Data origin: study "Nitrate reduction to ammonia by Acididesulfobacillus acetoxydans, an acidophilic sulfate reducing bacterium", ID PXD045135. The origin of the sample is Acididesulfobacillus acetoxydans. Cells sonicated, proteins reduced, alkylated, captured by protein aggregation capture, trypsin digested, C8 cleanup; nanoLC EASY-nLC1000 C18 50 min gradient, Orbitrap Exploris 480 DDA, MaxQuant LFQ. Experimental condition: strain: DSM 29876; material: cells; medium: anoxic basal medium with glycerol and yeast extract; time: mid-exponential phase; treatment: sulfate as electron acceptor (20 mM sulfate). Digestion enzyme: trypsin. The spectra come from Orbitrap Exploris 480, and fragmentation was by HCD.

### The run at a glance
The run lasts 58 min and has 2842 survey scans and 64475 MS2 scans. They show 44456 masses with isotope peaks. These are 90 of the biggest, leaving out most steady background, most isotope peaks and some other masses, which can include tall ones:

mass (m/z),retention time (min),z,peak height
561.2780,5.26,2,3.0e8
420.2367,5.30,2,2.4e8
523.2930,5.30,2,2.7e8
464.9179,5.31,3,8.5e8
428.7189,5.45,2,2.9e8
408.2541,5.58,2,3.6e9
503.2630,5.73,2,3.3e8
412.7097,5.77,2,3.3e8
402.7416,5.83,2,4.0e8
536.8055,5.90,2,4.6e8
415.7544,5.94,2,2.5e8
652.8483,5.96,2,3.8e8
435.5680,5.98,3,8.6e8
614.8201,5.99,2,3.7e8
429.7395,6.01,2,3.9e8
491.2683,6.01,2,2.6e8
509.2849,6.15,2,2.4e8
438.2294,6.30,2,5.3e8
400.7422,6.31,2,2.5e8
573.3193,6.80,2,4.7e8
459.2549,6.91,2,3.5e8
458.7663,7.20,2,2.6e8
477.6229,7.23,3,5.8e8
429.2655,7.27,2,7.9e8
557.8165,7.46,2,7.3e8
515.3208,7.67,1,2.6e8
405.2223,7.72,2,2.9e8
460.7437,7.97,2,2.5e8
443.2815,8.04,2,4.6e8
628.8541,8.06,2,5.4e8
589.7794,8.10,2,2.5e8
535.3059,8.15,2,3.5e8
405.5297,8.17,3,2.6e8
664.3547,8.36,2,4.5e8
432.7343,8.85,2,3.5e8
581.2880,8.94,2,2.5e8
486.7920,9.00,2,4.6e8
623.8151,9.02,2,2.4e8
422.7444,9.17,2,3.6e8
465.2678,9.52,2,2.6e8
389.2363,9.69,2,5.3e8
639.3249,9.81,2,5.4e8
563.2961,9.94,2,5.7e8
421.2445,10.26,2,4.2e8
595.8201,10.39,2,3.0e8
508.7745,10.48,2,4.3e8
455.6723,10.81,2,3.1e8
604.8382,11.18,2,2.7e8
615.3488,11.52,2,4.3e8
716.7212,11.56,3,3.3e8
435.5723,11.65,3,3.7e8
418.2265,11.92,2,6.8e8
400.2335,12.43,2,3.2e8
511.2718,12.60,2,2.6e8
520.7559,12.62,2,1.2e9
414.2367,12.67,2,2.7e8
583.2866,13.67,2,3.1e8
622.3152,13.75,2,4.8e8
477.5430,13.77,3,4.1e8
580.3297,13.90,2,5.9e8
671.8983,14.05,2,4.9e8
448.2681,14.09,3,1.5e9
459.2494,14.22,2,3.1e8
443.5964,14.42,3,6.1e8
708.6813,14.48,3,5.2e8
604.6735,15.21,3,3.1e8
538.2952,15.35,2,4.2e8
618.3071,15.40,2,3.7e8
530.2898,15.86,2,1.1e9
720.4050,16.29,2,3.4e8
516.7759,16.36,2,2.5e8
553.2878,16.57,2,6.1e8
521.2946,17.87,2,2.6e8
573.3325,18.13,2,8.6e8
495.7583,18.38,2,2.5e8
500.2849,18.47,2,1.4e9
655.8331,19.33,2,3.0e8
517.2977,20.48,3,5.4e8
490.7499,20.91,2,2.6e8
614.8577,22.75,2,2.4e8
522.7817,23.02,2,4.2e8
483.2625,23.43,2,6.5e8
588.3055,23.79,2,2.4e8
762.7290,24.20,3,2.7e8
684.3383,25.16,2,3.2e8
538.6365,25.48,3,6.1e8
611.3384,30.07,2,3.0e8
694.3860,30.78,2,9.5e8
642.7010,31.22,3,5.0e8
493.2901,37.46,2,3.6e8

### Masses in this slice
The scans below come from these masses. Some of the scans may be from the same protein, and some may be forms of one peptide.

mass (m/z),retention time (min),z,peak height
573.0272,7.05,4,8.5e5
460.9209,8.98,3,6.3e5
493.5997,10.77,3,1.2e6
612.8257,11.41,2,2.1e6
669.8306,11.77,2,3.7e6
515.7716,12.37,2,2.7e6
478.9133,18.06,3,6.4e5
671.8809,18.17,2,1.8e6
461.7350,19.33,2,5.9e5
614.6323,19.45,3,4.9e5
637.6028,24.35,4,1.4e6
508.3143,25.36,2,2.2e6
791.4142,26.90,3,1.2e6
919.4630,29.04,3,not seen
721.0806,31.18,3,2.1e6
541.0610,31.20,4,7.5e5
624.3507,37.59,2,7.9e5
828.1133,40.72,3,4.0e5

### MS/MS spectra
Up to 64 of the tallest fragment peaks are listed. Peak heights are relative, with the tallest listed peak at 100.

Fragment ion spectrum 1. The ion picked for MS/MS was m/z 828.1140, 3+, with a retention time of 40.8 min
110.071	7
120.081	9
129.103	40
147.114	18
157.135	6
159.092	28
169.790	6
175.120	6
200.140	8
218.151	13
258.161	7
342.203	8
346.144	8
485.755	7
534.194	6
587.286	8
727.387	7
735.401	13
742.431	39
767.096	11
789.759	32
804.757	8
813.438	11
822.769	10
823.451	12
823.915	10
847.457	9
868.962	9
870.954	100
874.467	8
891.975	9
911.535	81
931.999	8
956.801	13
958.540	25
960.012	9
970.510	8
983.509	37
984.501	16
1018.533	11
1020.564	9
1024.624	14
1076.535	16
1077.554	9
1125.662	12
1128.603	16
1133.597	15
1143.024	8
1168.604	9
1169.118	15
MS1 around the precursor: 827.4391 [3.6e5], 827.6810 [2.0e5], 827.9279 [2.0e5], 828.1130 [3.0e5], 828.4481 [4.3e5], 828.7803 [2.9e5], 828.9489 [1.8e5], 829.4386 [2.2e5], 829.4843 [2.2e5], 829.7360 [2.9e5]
Peak annotations:
129.103	y1-H2O
147.114	y1
159.092	Imm-W
200.140	y2-H2O
218.151	y2
485.755	b9 2+
587.286	b5
735.401	b13 2+
742.431	y6
813.438	b15 2+
847.457	y15-H2O 2+
870.954	b16 2+
891.975	y16 2+
970.510	b9
983.509	b18 2+
1076.535	b19 2+
1168.604	b21 2+
Possible peptides:
1) DLRSDLAQALTERVGDPQWLAK, 0.90
Source protein: YtxH-like protein (DEACI_0706, A0A8S0XV74)

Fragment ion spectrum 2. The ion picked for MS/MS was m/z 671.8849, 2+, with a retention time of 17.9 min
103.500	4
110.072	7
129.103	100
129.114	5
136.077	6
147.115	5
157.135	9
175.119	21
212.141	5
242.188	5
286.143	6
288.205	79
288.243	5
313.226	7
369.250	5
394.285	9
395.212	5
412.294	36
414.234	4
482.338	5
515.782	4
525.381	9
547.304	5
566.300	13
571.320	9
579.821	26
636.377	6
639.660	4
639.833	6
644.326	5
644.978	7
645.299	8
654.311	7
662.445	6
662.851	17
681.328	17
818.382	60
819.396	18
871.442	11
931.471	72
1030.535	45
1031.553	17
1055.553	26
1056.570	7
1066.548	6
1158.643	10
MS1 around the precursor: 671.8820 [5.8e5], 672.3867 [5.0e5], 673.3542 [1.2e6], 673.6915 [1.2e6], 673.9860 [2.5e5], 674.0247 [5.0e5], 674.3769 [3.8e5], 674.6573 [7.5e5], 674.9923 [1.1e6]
Peak annotations:
110.072	Imm-H
129.114	Imm-R
136.077	Imm-Y
157.135	a2
175.119	y1
242.188	internal LK
288.205	y2
313.226	b3
394.285	b4-H2O
412.294	b4
515.782	y8 2+
525.381	b5
566.300	y4
579.821	y9 2+
662.445	b6
681.328	y5
818.382	y6
931.471	y7
1030.535	y8
1055.553	b9
1158.643	y9
Possible peptides:
1) ALKVLHDYDLR, 0.99
Source protein: DNA polymerase I (polA, A0A8S0WPX1)

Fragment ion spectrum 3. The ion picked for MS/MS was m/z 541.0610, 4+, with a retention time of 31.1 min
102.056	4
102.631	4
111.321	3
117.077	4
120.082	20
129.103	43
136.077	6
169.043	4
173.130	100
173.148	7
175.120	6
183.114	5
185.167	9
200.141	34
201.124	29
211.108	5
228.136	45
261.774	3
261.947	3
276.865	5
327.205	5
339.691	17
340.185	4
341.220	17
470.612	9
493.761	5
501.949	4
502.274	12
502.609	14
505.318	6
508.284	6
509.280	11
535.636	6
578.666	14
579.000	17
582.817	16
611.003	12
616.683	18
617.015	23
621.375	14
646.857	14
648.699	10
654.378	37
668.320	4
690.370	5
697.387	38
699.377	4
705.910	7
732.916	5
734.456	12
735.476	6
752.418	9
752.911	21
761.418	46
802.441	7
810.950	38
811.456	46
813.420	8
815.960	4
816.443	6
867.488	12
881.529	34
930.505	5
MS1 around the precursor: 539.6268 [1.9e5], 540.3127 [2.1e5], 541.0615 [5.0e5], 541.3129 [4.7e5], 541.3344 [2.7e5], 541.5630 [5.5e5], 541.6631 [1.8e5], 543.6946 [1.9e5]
Peak annotations:
102.056	Imm-E
120.082	Imm-F
136.077	Imm-Y
173.130	a2
175.120	y1
183.114	b2-H2O
200.141	internal LN-CO
201.124	b2
228.136	internal LN
327.205	internal NIV
339.691	y5 2+
341.220	internal LLN
509.280	y8 2+
578.666	y14 3+
579.000	y14 3+ iso1
582.817	y9 2+
616.683	y15 3+
617.015	y15 3+ iso1
621.375	b11 2+
646.857	y10 2+
654.378	y16 3+
697.387	y11 2+
752.418	y12-H2O 2+
752.911	y12-NH3 2+
761.418	y12 2+
802.441	y13-NH3 2+
810.950	y13 2+
811.456	y13 2+ iso1
867.488	y14 2+
Possible peptides:
1) SLLNIVQTKFPLESRPYR, 0.99
Source protein: siroheme decarboxylase (DEACI_2422, A0A8S0WP75)

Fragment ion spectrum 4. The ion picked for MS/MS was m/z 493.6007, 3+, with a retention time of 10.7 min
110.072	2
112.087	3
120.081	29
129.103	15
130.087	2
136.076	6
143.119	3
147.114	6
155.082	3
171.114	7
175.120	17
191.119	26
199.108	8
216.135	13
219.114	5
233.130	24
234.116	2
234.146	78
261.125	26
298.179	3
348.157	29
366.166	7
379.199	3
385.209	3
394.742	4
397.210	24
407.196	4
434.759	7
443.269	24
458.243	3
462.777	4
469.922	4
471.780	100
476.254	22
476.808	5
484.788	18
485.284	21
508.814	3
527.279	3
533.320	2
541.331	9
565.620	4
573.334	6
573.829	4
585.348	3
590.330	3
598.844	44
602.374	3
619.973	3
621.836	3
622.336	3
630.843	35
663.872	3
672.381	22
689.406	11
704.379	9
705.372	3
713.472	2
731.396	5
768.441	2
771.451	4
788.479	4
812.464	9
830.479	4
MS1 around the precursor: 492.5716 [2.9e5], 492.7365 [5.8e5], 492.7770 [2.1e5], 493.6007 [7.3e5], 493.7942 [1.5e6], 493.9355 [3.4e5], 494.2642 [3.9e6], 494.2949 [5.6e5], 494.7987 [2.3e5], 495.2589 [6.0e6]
Peak annotations:
112.087	Imm-R-NH3
120.081	Imm-F
175.120	y1
191.119	a2
219.114	b2
469.922	y11 3+
476.808	y8-CH4SO 2+
508.814	y8 2+
541.331	y9-CH4SO 2+
573.334	y9 2+
598.844	y10-CH4SO 2+
621.836	y10-H2O 2+
622.336	y10-NH3 2+
630.843	y10 2+
672.381	y11-CH4SO 2+
704.379	y11 2+
713.472	y6
Possible peptides:
1) AFDEM(ox)RPVKITR, 0.99
Source protein: Ribonuclease PH (rph, A0A8S0W1L2)

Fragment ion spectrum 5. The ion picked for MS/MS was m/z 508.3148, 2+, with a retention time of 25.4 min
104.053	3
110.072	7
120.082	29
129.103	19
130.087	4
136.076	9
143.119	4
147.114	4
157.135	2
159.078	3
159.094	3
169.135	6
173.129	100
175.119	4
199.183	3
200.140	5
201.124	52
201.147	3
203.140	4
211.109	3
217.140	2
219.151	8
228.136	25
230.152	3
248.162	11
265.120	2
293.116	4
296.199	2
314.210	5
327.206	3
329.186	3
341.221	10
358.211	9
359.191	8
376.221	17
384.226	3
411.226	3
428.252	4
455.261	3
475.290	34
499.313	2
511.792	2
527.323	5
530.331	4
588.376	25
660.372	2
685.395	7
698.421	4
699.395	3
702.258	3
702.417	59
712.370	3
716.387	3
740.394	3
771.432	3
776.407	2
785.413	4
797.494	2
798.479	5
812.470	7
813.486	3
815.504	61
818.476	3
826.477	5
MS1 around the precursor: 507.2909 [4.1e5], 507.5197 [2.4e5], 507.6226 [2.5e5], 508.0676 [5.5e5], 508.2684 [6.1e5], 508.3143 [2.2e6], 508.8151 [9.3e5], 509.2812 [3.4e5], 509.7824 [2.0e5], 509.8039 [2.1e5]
Peak annotations:
129.103	y1-H2O
130.087	y1-NH3
147.114	y1
173.129	a2
200.140	internal LN-CO
201.124	b2
228.136	internal LN
230.152	y2-H2O
248.162	y2
296.199	b3-H2O
314.210	b3
327.206	internal NIV
329.186	internal VQT
341.221	internal LLN
358.211	y3-H2O
359.191	y3-NH3
376.221	y3
411.226	b4-NH3
428.252	b4
455.261	internal NIVQ
475.290	y4
499.313	precursor-H2O 2+
588.376	y5
685.395	y6-NH3
702.417	y6
797.494	y7-H2O
798.479	y7-NH3
815.504	y7
Possible peptides:
1) SLLNIVQTK, 0.99
Source protein: siroheme decarboxylase (DEACI_2422, A0A8S0WP75)

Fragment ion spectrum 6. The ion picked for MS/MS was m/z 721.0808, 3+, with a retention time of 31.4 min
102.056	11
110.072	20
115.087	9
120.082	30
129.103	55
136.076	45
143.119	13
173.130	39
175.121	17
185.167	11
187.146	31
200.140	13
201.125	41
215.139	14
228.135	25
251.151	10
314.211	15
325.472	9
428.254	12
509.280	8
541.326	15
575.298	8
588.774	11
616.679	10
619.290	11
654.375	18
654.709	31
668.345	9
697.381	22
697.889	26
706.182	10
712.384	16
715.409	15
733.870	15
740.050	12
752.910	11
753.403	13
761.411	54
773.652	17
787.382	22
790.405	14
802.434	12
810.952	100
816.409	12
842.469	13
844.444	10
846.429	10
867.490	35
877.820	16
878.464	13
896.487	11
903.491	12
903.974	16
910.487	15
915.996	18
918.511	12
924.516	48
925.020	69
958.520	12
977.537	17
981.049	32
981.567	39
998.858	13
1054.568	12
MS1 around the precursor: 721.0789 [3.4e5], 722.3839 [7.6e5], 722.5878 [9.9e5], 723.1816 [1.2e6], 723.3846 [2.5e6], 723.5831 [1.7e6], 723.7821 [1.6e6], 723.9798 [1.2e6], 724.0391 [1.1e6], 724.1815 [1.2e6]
The same neutral mass as scan 3, in a different charge state and at about the same time. Shared peaks include scan 3's y1, y8 2+, y11 2+, y12 2+, y13 2+, y14 2+, y15 3+ and y16 3+.
Peak annotations:
102.056	Imm-E
120.082	Imm-F
136.076	Imm-Y
173.130	a2
175.121	y1
200.140	internal LN-CO
201.125	b2
228.135	internal LN
314.211	b3
428.254	b4
509.280	y8 2+
541.326	b5
616.679	y15 3+
654.375	y16 3+
654.709	y16 3+ iso1
697.381	y11 2+
697.889	y11 2+ iso1
715.409	precursor-NH3 3+
752.910	y12-NH3 2+
761.411	y12 2+
790.405	y6-NH3
802.434	y13-NH3 2+
810.952	y13 2+
867.490	y14 2+
903.491	y7-NH3
915.996	y15-NH3 2+
924.516	y15 2+
925.020	y15 2+ iso1
981.049	y16 2+
Possible peptides:
1) SLLNIVQTKFPLESRPYR, 0.90
Source protein: siroheme decarboxylase (DEACI_2422, A0A8S0WP75)

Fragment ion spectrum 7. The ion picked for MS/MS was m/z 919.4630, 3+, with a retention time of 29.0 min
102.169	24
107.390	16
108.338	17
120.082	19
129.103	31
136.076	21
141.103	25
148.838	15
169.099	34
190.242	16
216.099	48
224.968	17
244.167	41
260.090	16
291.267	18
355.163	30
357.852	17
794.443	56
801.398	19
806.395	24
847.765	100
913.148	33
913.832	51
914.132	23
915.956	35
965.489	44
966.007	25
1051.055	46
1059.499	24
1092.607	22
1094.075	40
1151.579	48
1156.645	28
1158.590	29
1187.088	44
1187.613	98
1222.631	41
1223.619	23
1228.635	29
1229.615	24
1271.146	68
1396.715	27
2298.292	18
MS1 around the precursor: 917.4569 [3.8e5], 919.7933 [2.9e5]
Peak annotations:
120.082	Imm-F
129.103	y1-H2O
216.099	b2
244.167	y2
260.090	internal DSG
355.163	internal PAAD
794.443	y8
847.765	y28 3+
915.956	y20 2+
965.489	y21 2+
1092.607	y12
1094.075	y24 2+
1151.579	y25 2+
1187.088	y26 2+
1222.631	y27 2+
1271.146	y28 2+
Possible peptides:
1) TNPAADSGIVTEGGFGPAGGALPEAGPVPK with a sodium ion in place of a proton (+21.982 Da) (unlocalised), 0.40
Source protein: DNA polymerase I (polA, A0A8S0WPX1), if the peptide is right

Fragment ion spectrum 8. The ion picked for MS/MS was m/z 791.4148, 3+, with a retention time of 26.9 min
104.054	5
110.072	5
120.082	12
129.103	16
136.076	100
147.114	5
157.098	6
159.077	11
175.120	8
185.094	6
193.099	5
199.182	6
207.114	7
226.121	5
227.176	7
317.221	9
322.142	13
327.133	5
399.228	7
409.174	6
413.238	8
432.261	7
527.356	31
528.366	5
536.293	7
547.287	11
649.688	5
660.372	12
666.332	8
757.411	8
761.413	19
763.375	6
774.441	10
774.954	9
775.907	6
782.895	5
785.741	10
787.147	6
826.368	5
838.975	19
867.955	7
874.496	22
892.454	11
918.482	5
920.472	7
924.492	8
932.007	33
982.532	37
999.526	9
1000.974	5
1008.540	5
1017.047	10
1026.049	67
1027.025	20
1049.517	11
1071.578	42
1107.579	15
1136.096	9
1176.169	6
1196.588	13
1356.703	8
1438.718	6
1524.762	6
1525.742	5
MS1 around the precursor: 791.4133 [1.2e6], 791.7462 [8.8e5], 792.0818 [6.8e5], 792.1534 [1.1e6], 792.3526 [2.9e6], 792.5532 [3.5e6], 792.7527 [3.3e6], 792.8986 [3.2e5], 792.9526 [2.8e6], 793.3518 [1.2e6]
Peak annotations:
110.072	Imm-H
129.103	y1-H2O
136.076	Imm-Y
147.114	y1
159.077	b2
199.182	internal LI-CO
227.176	internal LI
317.221	y3
322.142	b3
409.174	b4
527.356	y5
785.741	precursor-NH3 3+
838.975	y15 2+
874.496	y16 2+
932.007	y17 2+
982.532	y18 2+
1017.047	y19-H2O 2+
1026.049	y19 2+
1107.579	y20 2+
1136.096	y21 2+
Possible peptides:
1) TGYSTDAETLEELRAAHPLIGK, 0.99
Source protein: DNA polymerase I (polA, A0A8S0WPX1)

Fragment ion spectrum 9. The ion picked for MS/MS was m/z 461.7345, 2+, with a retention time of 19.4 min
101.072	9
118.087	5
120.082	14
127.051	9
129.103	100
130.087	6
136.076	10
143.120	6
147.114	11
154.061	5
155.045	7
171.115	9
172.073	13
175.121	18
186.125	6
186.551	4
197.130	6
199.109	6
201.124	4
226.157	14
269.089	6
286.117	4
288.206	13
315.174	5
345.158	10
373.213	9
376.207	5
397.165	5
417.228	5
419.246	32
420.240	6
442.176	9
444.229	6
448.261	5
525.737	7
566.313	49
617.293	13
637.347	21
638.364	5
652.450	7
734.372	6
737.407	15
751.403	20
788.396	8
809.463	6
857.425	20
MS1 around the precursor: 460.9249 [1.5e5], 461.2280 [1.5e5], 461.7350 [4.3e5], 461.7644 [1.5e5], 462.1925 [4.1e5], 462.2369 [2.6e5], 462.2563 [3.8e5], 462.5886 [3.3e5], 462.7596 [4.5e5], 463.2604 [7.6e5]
Peak annotations:
120.082	Imm-F
154.061	b2-H2O
155.045	b2-NH3
172.073	b2
175.121	y1
269.089	b3-NH3
286.117	b3
288.206	y2
376.207	y6 2+
419.246	y3
566.313	y4
637.347	y5
734.372	y6-NH3
751.403	y6
Possible peptides:
1) GNNAFMLR, 0.99
Source protein: DNA polymerase III PolC-type (polC, A0A8S0VY32)

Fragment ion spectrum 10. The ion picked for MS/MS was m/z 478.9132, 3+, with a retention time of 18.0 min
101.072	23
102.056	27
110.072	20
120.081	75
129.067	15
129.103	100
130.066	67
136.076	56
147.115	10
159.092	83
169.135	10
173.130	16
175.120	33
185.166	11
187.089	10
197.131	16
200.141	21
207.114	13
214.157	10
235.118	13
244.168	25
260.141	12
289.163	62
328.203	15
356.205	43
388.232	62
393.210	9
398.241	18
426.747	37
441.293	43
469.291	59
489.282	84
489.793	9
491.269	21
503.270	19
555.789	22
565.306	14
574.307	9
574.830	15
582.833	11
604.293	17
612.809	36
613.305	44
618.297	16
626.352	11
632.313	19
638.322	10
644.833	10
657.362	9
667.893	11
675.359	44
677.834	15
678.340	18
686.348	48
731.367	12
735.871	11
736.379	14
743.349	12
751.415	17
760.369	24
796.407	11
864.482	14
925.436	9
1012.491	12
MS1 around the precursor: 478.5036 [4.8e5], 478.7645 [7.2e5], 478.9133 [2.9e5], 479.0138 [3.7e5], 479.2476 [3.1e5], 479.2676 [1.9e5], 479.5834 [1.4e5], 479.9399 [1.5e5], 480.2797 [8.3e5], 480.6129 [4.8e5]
Peak annotations:
101.072	Imm-Q
102.056	Imm-E
159.092	Imm-W
175.120	y1
289.163	y3
388.232	y4
393.210	y7-H2O 2+
489.282	y5
503.270	b4
632.313	b5
675.359	y6
743.349	b6-NH3
760.369	b6
Possible peptides:
1) KM(ox)NLEQWTVGGR, 0.99
Source protein: Na+/solute symporter (DEACI_0804, A0A8S0Y034)

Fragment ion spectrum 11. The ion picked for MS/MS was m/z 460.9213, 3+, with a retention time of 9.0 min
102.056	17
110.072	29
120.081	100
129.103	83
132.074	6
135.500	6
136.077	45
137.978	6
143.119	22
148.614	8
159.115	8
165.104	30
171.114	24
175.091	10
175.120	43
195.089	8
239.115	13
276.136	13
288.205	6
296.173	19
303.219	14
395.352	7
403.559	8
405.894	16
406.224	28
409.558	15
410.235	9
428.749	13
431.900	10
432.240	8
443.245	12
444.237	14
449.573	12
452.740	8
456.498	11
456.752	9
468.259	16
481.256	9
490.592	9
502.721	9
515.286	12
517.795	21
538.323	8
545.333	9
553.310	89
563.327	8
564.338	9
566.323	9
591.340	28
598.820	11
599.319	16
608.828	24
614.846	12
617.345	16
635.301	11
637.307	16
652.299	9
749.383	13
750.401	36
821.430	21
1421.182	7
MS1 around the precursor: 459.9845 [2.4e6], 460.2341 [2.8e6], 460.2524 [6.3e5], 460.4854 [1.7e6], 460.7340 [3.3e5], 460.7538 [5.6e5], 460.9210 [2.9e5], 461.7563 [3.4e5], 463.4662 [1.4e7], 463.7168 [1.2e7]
Peak annotations:
120.081	Imm-F
136.077	Imm-Y
175.120	y1
276.136	b2
296.173	y4 2+
468.259	y7 2+
517.795	y8 2+
553.310	y9 2+
591.340	y4
608.828	y10-NH3 2+
617.345	y10 2+
Possible peptides:
1) FQAVTKDYPRR, 0.99
Source protein: protein-tyrosine-phosphatase (DEACI_2071, A0A8S0Y0I0)

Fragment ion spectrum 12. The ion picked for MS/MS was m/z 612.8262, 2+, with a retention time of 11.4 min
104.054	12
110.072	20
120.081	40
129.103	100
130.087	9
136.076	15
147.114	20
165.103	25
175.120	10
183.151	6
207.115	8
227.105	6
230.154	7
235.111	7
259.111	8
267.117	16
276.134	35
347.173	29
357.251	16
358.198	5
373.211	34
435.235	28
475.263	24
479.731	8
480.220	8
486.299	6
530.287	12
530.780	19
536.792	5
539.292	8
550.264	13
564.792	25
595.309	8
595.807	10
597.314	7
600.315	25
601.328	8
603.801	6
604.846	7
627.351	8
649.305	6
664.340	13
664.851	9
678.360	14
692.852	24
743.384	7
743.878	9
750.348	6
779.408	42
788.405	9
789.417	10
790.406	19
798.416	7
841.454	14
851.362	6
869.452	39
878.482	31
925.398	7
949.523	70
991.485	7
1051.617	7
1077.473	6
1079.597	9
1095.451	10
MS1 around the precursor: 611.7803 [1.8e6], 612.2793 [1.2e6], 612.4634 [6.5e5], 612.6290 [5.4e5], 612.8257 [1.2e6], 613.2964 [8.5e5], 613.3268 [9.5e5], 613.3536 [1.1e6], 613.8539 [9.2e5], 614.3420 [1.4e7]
Relative to scan 11, the neutral mass is about 156.10 Da lighter. Recurring here: scan 11's b2 and y1. Moved by the same mass, divided by the ion's charge: that scan's y4 to 435.235 (y3 here), y9 2+ to 475.263 (y8 2+ here), y10 2+ to 539.292 (y9 2+ here).
Peak annotations:
120.081	Imm-F
136.076	Imm-Y
175.120	y1
259.111	b2-NH3
276.134	b2
347.173	b3
435.235	y3
475.263	y8 2+
530.287	y9-H2O 2+
530.780	y9-NH3 2+
539.292	y9 2+
550.264	y4
678.360	y5
779.408	y6
790.406	b7
878.482	y7
949.523	y8
Possible peptides:
1) FQAVTKDYPR, 0.99
Source protein: protein-tyrosine-phosphatase (DEACI_2071, A0A8S0Y0I0)
Probable co-eluting peptide: RILEDNGAPIK (2+), giving y1 147.114, y3 357.251, b5 627.351, b7 798.416, b8 869.452, b10 1079.597

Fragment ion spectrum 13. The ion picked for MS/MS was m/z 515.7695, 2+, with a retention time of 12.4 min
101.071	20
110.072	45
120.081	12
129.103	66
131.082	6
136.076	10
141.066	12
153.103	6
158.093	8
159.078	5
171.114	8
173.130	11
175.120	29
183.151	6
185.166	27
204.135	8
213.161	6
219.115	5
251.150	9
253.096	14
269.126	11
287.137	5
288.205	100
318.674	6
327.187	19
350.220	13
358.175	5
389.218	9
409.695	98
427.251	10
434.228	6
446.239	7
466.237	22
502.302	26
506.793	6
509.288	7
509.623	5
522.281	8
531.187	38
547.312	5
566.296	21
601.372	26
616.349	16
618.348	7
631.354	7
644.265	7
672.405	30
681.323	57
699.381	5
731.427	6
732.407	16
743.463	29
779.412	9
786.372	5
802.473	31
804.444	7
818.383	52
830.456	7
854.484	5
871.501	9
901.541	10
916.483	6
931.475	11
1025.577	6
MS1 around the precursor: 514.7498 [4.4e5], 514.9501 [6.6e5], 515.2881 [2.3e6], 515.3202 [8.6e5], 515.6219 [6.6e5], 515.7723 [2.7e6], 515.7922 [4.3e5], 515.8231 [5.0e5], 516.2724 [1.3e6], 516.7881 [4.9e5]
Relative to scan 2, this peptide measures about 312.23 Da lighter. Shared peaks include that scan's y1, y2, y4, y5, y6 and y7. Moved by the same mass: that scan's b6 to 350.220 (b3 here).
Peak annotations:
110.072	Imm-H
136.076	Imm-Y
158.093	y1-NH3
175.120	y1
185.166	a2
213.161	b2
251.150	internal LH
253.096	internal HD
288.205	y2
350.220	b3
409.695	y6 2+
466.237	y7 2+
531.187	internal HDYD
566.296	y4
681.323	y5
818.383	y6
931.475	y7
Possible peptides:
1) VLHDYDLR, 0.99
Source protein: DNA polymerase I (polA, A0A8S0WPX1)
Probable co-eluting peptide: GTQAAVLVDR (2+), giving b2 159.078, b3 287.137, b4 358.175, y3 389.218, y4 502.302, y5 601.372, y6 672.405, y8 871.501

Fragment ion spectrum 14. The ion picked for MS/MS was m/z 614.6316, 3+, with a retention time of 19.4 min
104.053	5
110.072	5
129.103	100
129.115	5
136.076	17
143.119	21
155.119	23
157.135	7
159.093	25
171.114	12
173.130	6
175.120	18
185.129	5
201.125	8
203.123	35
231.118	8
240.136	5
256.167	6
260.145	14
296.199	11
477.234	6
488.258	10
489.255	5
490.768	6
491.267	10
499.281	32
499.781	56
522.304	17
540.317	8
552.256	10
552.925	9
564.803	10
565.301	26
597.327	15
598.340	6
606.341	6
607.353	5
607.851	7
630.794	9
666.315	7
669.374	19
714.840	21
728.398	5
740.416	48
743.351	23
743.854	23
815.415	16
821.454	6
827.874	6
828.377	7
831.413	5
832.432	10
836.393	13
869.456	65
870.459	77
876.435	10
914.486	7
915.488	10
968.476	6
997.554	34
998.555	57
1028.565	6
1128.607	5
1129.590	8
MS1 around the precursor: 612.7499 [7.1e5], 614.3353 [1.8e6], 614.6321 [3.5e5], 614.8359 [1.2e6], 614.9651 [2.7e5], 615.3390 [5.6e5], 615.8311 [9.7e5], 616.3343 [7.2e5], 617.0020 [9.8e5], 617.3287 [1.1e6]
Peak annotations:
110.072	Imm-H
129.115	Imm-R
136.076	Imm-Y
143.119	a2
159.093	Imm-W
171.114	b2
175.120	y1
630.794	y9 2+
666.315	y10 2+
714.840	y11 2+
743.351	y12 2+
743.854	y12 2+ iso1
827.874	y13-NH3 2+
828.377	y13-NH3 2+ iso1
831.413	y6
836.393	y13 2+
968.476	y7
Possible peptides:
1) AVWGPAYEHENHYLR, 0.99
Source protein: Stage 0 sporulation protein A homolog (DEACI_0999, A0A8S0XAV0)
Probable co-eluting peptide: VMKEAFYIAR (2+), giving b2 231.118, b4 488.258, y4 522.304, y5 669.374, y6 740.416, y7 869.456, y8 997.554

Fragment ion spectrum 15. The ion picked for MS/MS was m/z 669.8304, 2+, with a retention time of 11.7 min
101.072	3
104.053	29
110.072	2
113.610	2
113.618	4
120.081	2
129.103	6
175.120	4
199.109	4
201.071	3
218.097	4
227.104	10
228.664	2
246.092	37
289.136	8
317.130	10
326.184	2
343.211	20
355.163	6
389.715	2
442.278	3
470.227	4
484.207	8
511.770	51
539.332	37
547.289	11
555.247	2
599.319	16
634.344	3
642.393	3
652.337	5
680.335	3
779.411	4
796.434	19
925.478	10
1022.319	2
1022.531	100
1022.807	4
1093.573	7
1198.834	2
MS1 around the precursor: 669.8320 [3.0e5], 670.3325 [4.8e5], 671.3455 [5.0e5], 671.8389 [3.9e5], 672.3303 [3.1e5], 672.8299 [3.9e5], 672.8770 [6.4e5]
Peak annotations:
101.072	Imm-Q
104.053	Imm-M
175.120	y1
199.109	internal PE-CO
218.097	a3
227.104	internal PE
246.092	b3
289.136	a4
317.130	b4
326.184	y3-NH3
343.211	y3
355.163	internal PEQ
389.715	y7-H2O 2+
442.278	y4
484.207	internal PEQE
511.770	y9 2+
539.332	y5
547.289	y10 2+
779.411	y7-NH3
796.434	y7
925.478	y8
1022.531	y9
1093.573	y10
Possible peptides:
1) GGMAPEQEPVPAR, 0.99
Source protein: DNA polymerase I (polA, A0A8S0WPX1)

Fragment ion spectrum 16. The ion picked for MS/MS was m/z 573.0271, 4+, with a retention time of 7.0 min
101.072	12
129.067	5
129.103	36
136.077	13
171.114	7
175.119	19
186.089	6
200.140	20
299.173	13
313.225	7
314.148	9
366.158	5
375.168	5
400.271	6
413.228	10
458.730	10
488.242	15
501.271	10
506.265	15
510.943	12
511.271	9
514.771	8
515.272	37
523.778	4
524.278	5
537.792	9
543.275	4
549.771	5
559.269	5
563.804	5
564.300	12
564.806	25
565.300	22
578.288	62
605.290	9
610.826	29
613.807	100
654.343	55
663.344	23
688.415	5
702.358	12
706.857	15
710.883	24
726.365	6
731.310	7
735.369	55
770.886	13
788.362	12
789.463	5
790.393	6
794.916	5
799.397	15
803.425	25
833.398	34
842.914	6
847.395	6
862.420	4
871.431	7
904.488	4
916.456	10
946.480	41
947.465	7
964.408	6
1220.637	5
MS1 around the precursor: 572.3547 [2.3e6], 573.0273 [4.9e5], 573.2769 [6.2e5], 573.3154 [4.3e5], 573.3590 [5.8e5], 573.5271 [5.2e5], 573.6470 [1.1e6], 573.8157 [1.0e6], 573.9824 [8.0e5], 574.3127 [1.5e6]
Peak annotations:
101.072	Imm-Q
129.067	internal GA
136.077	Imm-Y
171.114	internal VA
175.119	y1
186.089	internal GGA
413.228	y3
506.265	y8 2+
549.771	y9 2+
578.288	y10 2+
605.290	y11-NH3 2+
613.807	y11 2+
663.344	y12 2+
706.857	y13 2+
726.365	y14-H2O 2+
731.310	b10-H2O
735.369	y14 2+
770.886	y15 2+
790.393	y16-H2O 2+
799.397	y16 2+
842.914	y17 2+
862.420	y18-H2O 2+
871.431	y18 2+
964.408	b13
Possible peptides:
1) YGGAAGAGSGAGSVAGSADRQQTHR, 0.99
Source protein: DNA polymerase I (polA, A0A8S0WPX1)

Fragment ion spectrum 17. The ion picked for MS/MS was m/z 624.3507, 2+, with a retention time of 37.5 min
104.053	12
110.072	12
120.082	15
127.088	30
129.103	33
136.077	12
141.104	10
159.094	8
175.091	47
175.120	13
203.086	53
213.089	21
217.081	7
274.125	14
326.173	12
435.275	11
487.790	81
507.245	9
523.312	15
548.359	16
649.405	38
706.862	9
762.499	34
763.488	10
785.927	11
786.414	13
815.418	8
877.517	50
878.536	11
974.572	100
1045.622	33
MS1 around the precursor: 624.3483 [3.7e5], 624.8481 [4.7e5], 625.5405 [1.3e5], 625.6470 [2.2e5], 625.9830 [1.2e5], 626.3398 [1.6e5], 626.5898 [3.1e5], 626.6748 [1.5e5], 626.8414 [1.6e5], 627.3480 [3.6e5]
Peak annotations:
104.053	Imm-M
120.082	Imm-F
175.091	a2
175.120	y1
203.086	b2
213.089	internal PD
274.125	b3
326.173	internal PDL
435.275	y3
487.790	y8 2+
523.312	y9 2+
548.359	y4
649.405	y5
762.499	y6
877.517	y7
974.572	y8
1045.622	y9
Possible peptides:
1) AMAPDLTLFIR, 0.99
Source protein: Thymidylate kinase (tmk, A0A8S0XWQ5)

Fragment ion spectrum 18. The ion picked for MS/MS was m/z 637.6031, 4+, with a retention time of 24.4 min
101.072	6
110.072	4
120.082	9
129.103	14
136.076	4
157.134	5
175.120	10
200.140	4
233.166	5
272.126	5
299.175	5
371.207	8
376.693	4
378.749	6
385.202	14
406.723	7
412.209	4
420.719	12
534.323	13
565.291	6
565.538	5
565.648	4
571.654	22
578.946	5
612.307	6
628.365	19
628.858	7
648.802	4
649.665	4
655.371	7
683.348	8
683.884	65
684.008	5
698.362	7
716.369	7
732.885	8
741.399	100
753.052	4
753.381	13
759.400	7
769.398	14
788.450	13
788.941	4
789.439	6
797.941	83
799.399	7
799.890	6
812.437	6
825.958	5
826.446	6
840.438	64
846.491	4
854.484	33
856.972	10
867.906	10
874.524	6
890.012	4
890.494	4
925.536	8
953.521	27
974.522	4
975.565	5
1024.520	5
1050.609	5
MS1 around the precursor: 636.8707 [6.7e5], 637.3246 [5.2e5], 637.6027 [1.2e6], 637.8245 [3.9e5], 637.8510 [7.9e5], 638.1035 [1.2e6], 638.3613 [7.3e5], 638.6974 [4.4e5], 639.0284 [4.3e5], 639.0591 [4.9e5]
Peak annotations:
101.072	Imm-Q
157.134	a2
175.120	y1
371.207	internal VDR
376.693	b8-NH3 2+
378.749	y7 2+
385.202	b8 2+
412.209	b9-NH3 2+
420.719	b9 2+
534.323	y10 2+
655.371	y12 2+
683.884	y13 2+
698.362	b7
732.885	y14-NH3 2+
741.399	y14 2+
769.398	b8
788.941	y15-H2O 2+
789.439	y15-H2O 2+ iso1
797.941	y15 2+
812.437	a9
840.438	b9
854.484	y16 2+
953.521	b10
1050.609	y10-NH3
Possible peptides:
1) ALGRGENAAIIDGNQPVDRVAAAIR, 0.90
Source protein: Thymidylate kinase (tmk, A0A8S0XWQ5)

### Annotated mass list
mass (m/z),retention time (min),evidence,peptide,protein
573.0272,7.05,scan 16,YGGAAGAGSGAGSVAGSADRQQTHR,polA
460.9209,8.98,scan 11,FQAVTKDYPRR,protein-tyrosine-phosphatase (A0A8S0Y0I0)
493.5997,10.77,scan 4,AFDEM(ox)RPVKITR,rph
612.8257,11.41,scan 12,FQAVTKDYPR,protein-tyrosine-phosphatase (A0A8S0Y0I0)
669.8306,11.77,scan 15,GGMAPEQEPVPAR,polA
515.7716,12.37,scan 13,VLHDYDLR,polA
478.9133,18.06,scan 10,KM(ox)NLEQWTVGGR,Na+/solute symporter (A0A8S0Y034)
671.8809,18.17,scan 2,ALKVLHDYDLR,polA
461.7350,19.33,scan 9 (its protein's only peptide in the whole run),GNNAFMLR,polC (rests on one peptide)
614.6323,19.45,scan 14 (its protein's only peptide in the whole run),AVWGPAYEHENHYLR,Stage 0 sporulation protein A homolog (A0A8S0XAV0) (rests on one peptide)
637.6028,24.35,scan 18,ALGRGENAAIIDGNQPVDRVAAAIR,tmk
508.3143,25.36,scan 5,SLLNIVQTK,siroheme decarboxylase (A0A8S0WP75)
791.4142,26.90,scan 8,TGYSTDAETLEELRAAHPLIGK,polA
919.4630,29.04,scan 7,"TNPAADSGIVTEGGFGPAGGALPEAGPVPK, carrying a sodium ion in place of a proton (+21.982 Da) at an undetermined site (only a guess)","polA, if the peptide is right"
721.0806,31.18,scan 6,SLLNIVQTKFPLESRPYR,siroheme decarboxylase (A0A8S0WP75)
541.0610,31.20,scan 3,SLLNIVQTKFPLESRPYR,siroheme decarboxylase (A0A8S0WP75)
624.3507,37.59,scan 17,AMAPDLTLFIR,tmk
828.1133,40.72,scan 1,DLRSDLAQALTERVGDPQWLAK,YtxH-like protein (A0A8S0XV74)

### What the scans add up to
- Scans 2, 8, 13, 15 and 16: 5 peptides of DNA polymerase I (polA, A0A8S0WPX1). These scans cover residues 268-278, 288-312, 343-355 and 668-689 of its 991 residues. Scan 7 may belong here too.
- Scans 3, 5 and 6: 2 peptides of siroheme decarboxylase (DEACI_2422, A0A8S0WP75). These scans cover residues 7-24 of its 352 residues.
- Scans 11 and 12: 2 peptides of protein-tyrosine-phosphatase (DEACI_2071, A0A8S0Y0I0). These scans cover residues 232-242 of its 278 residues.
- Scans 17 and 18: 2 peptides of Thymidylate kinase (tmk, A0A8S0XWQ5). These scans cover residues 130-140 and 180-204 of its 216 residues.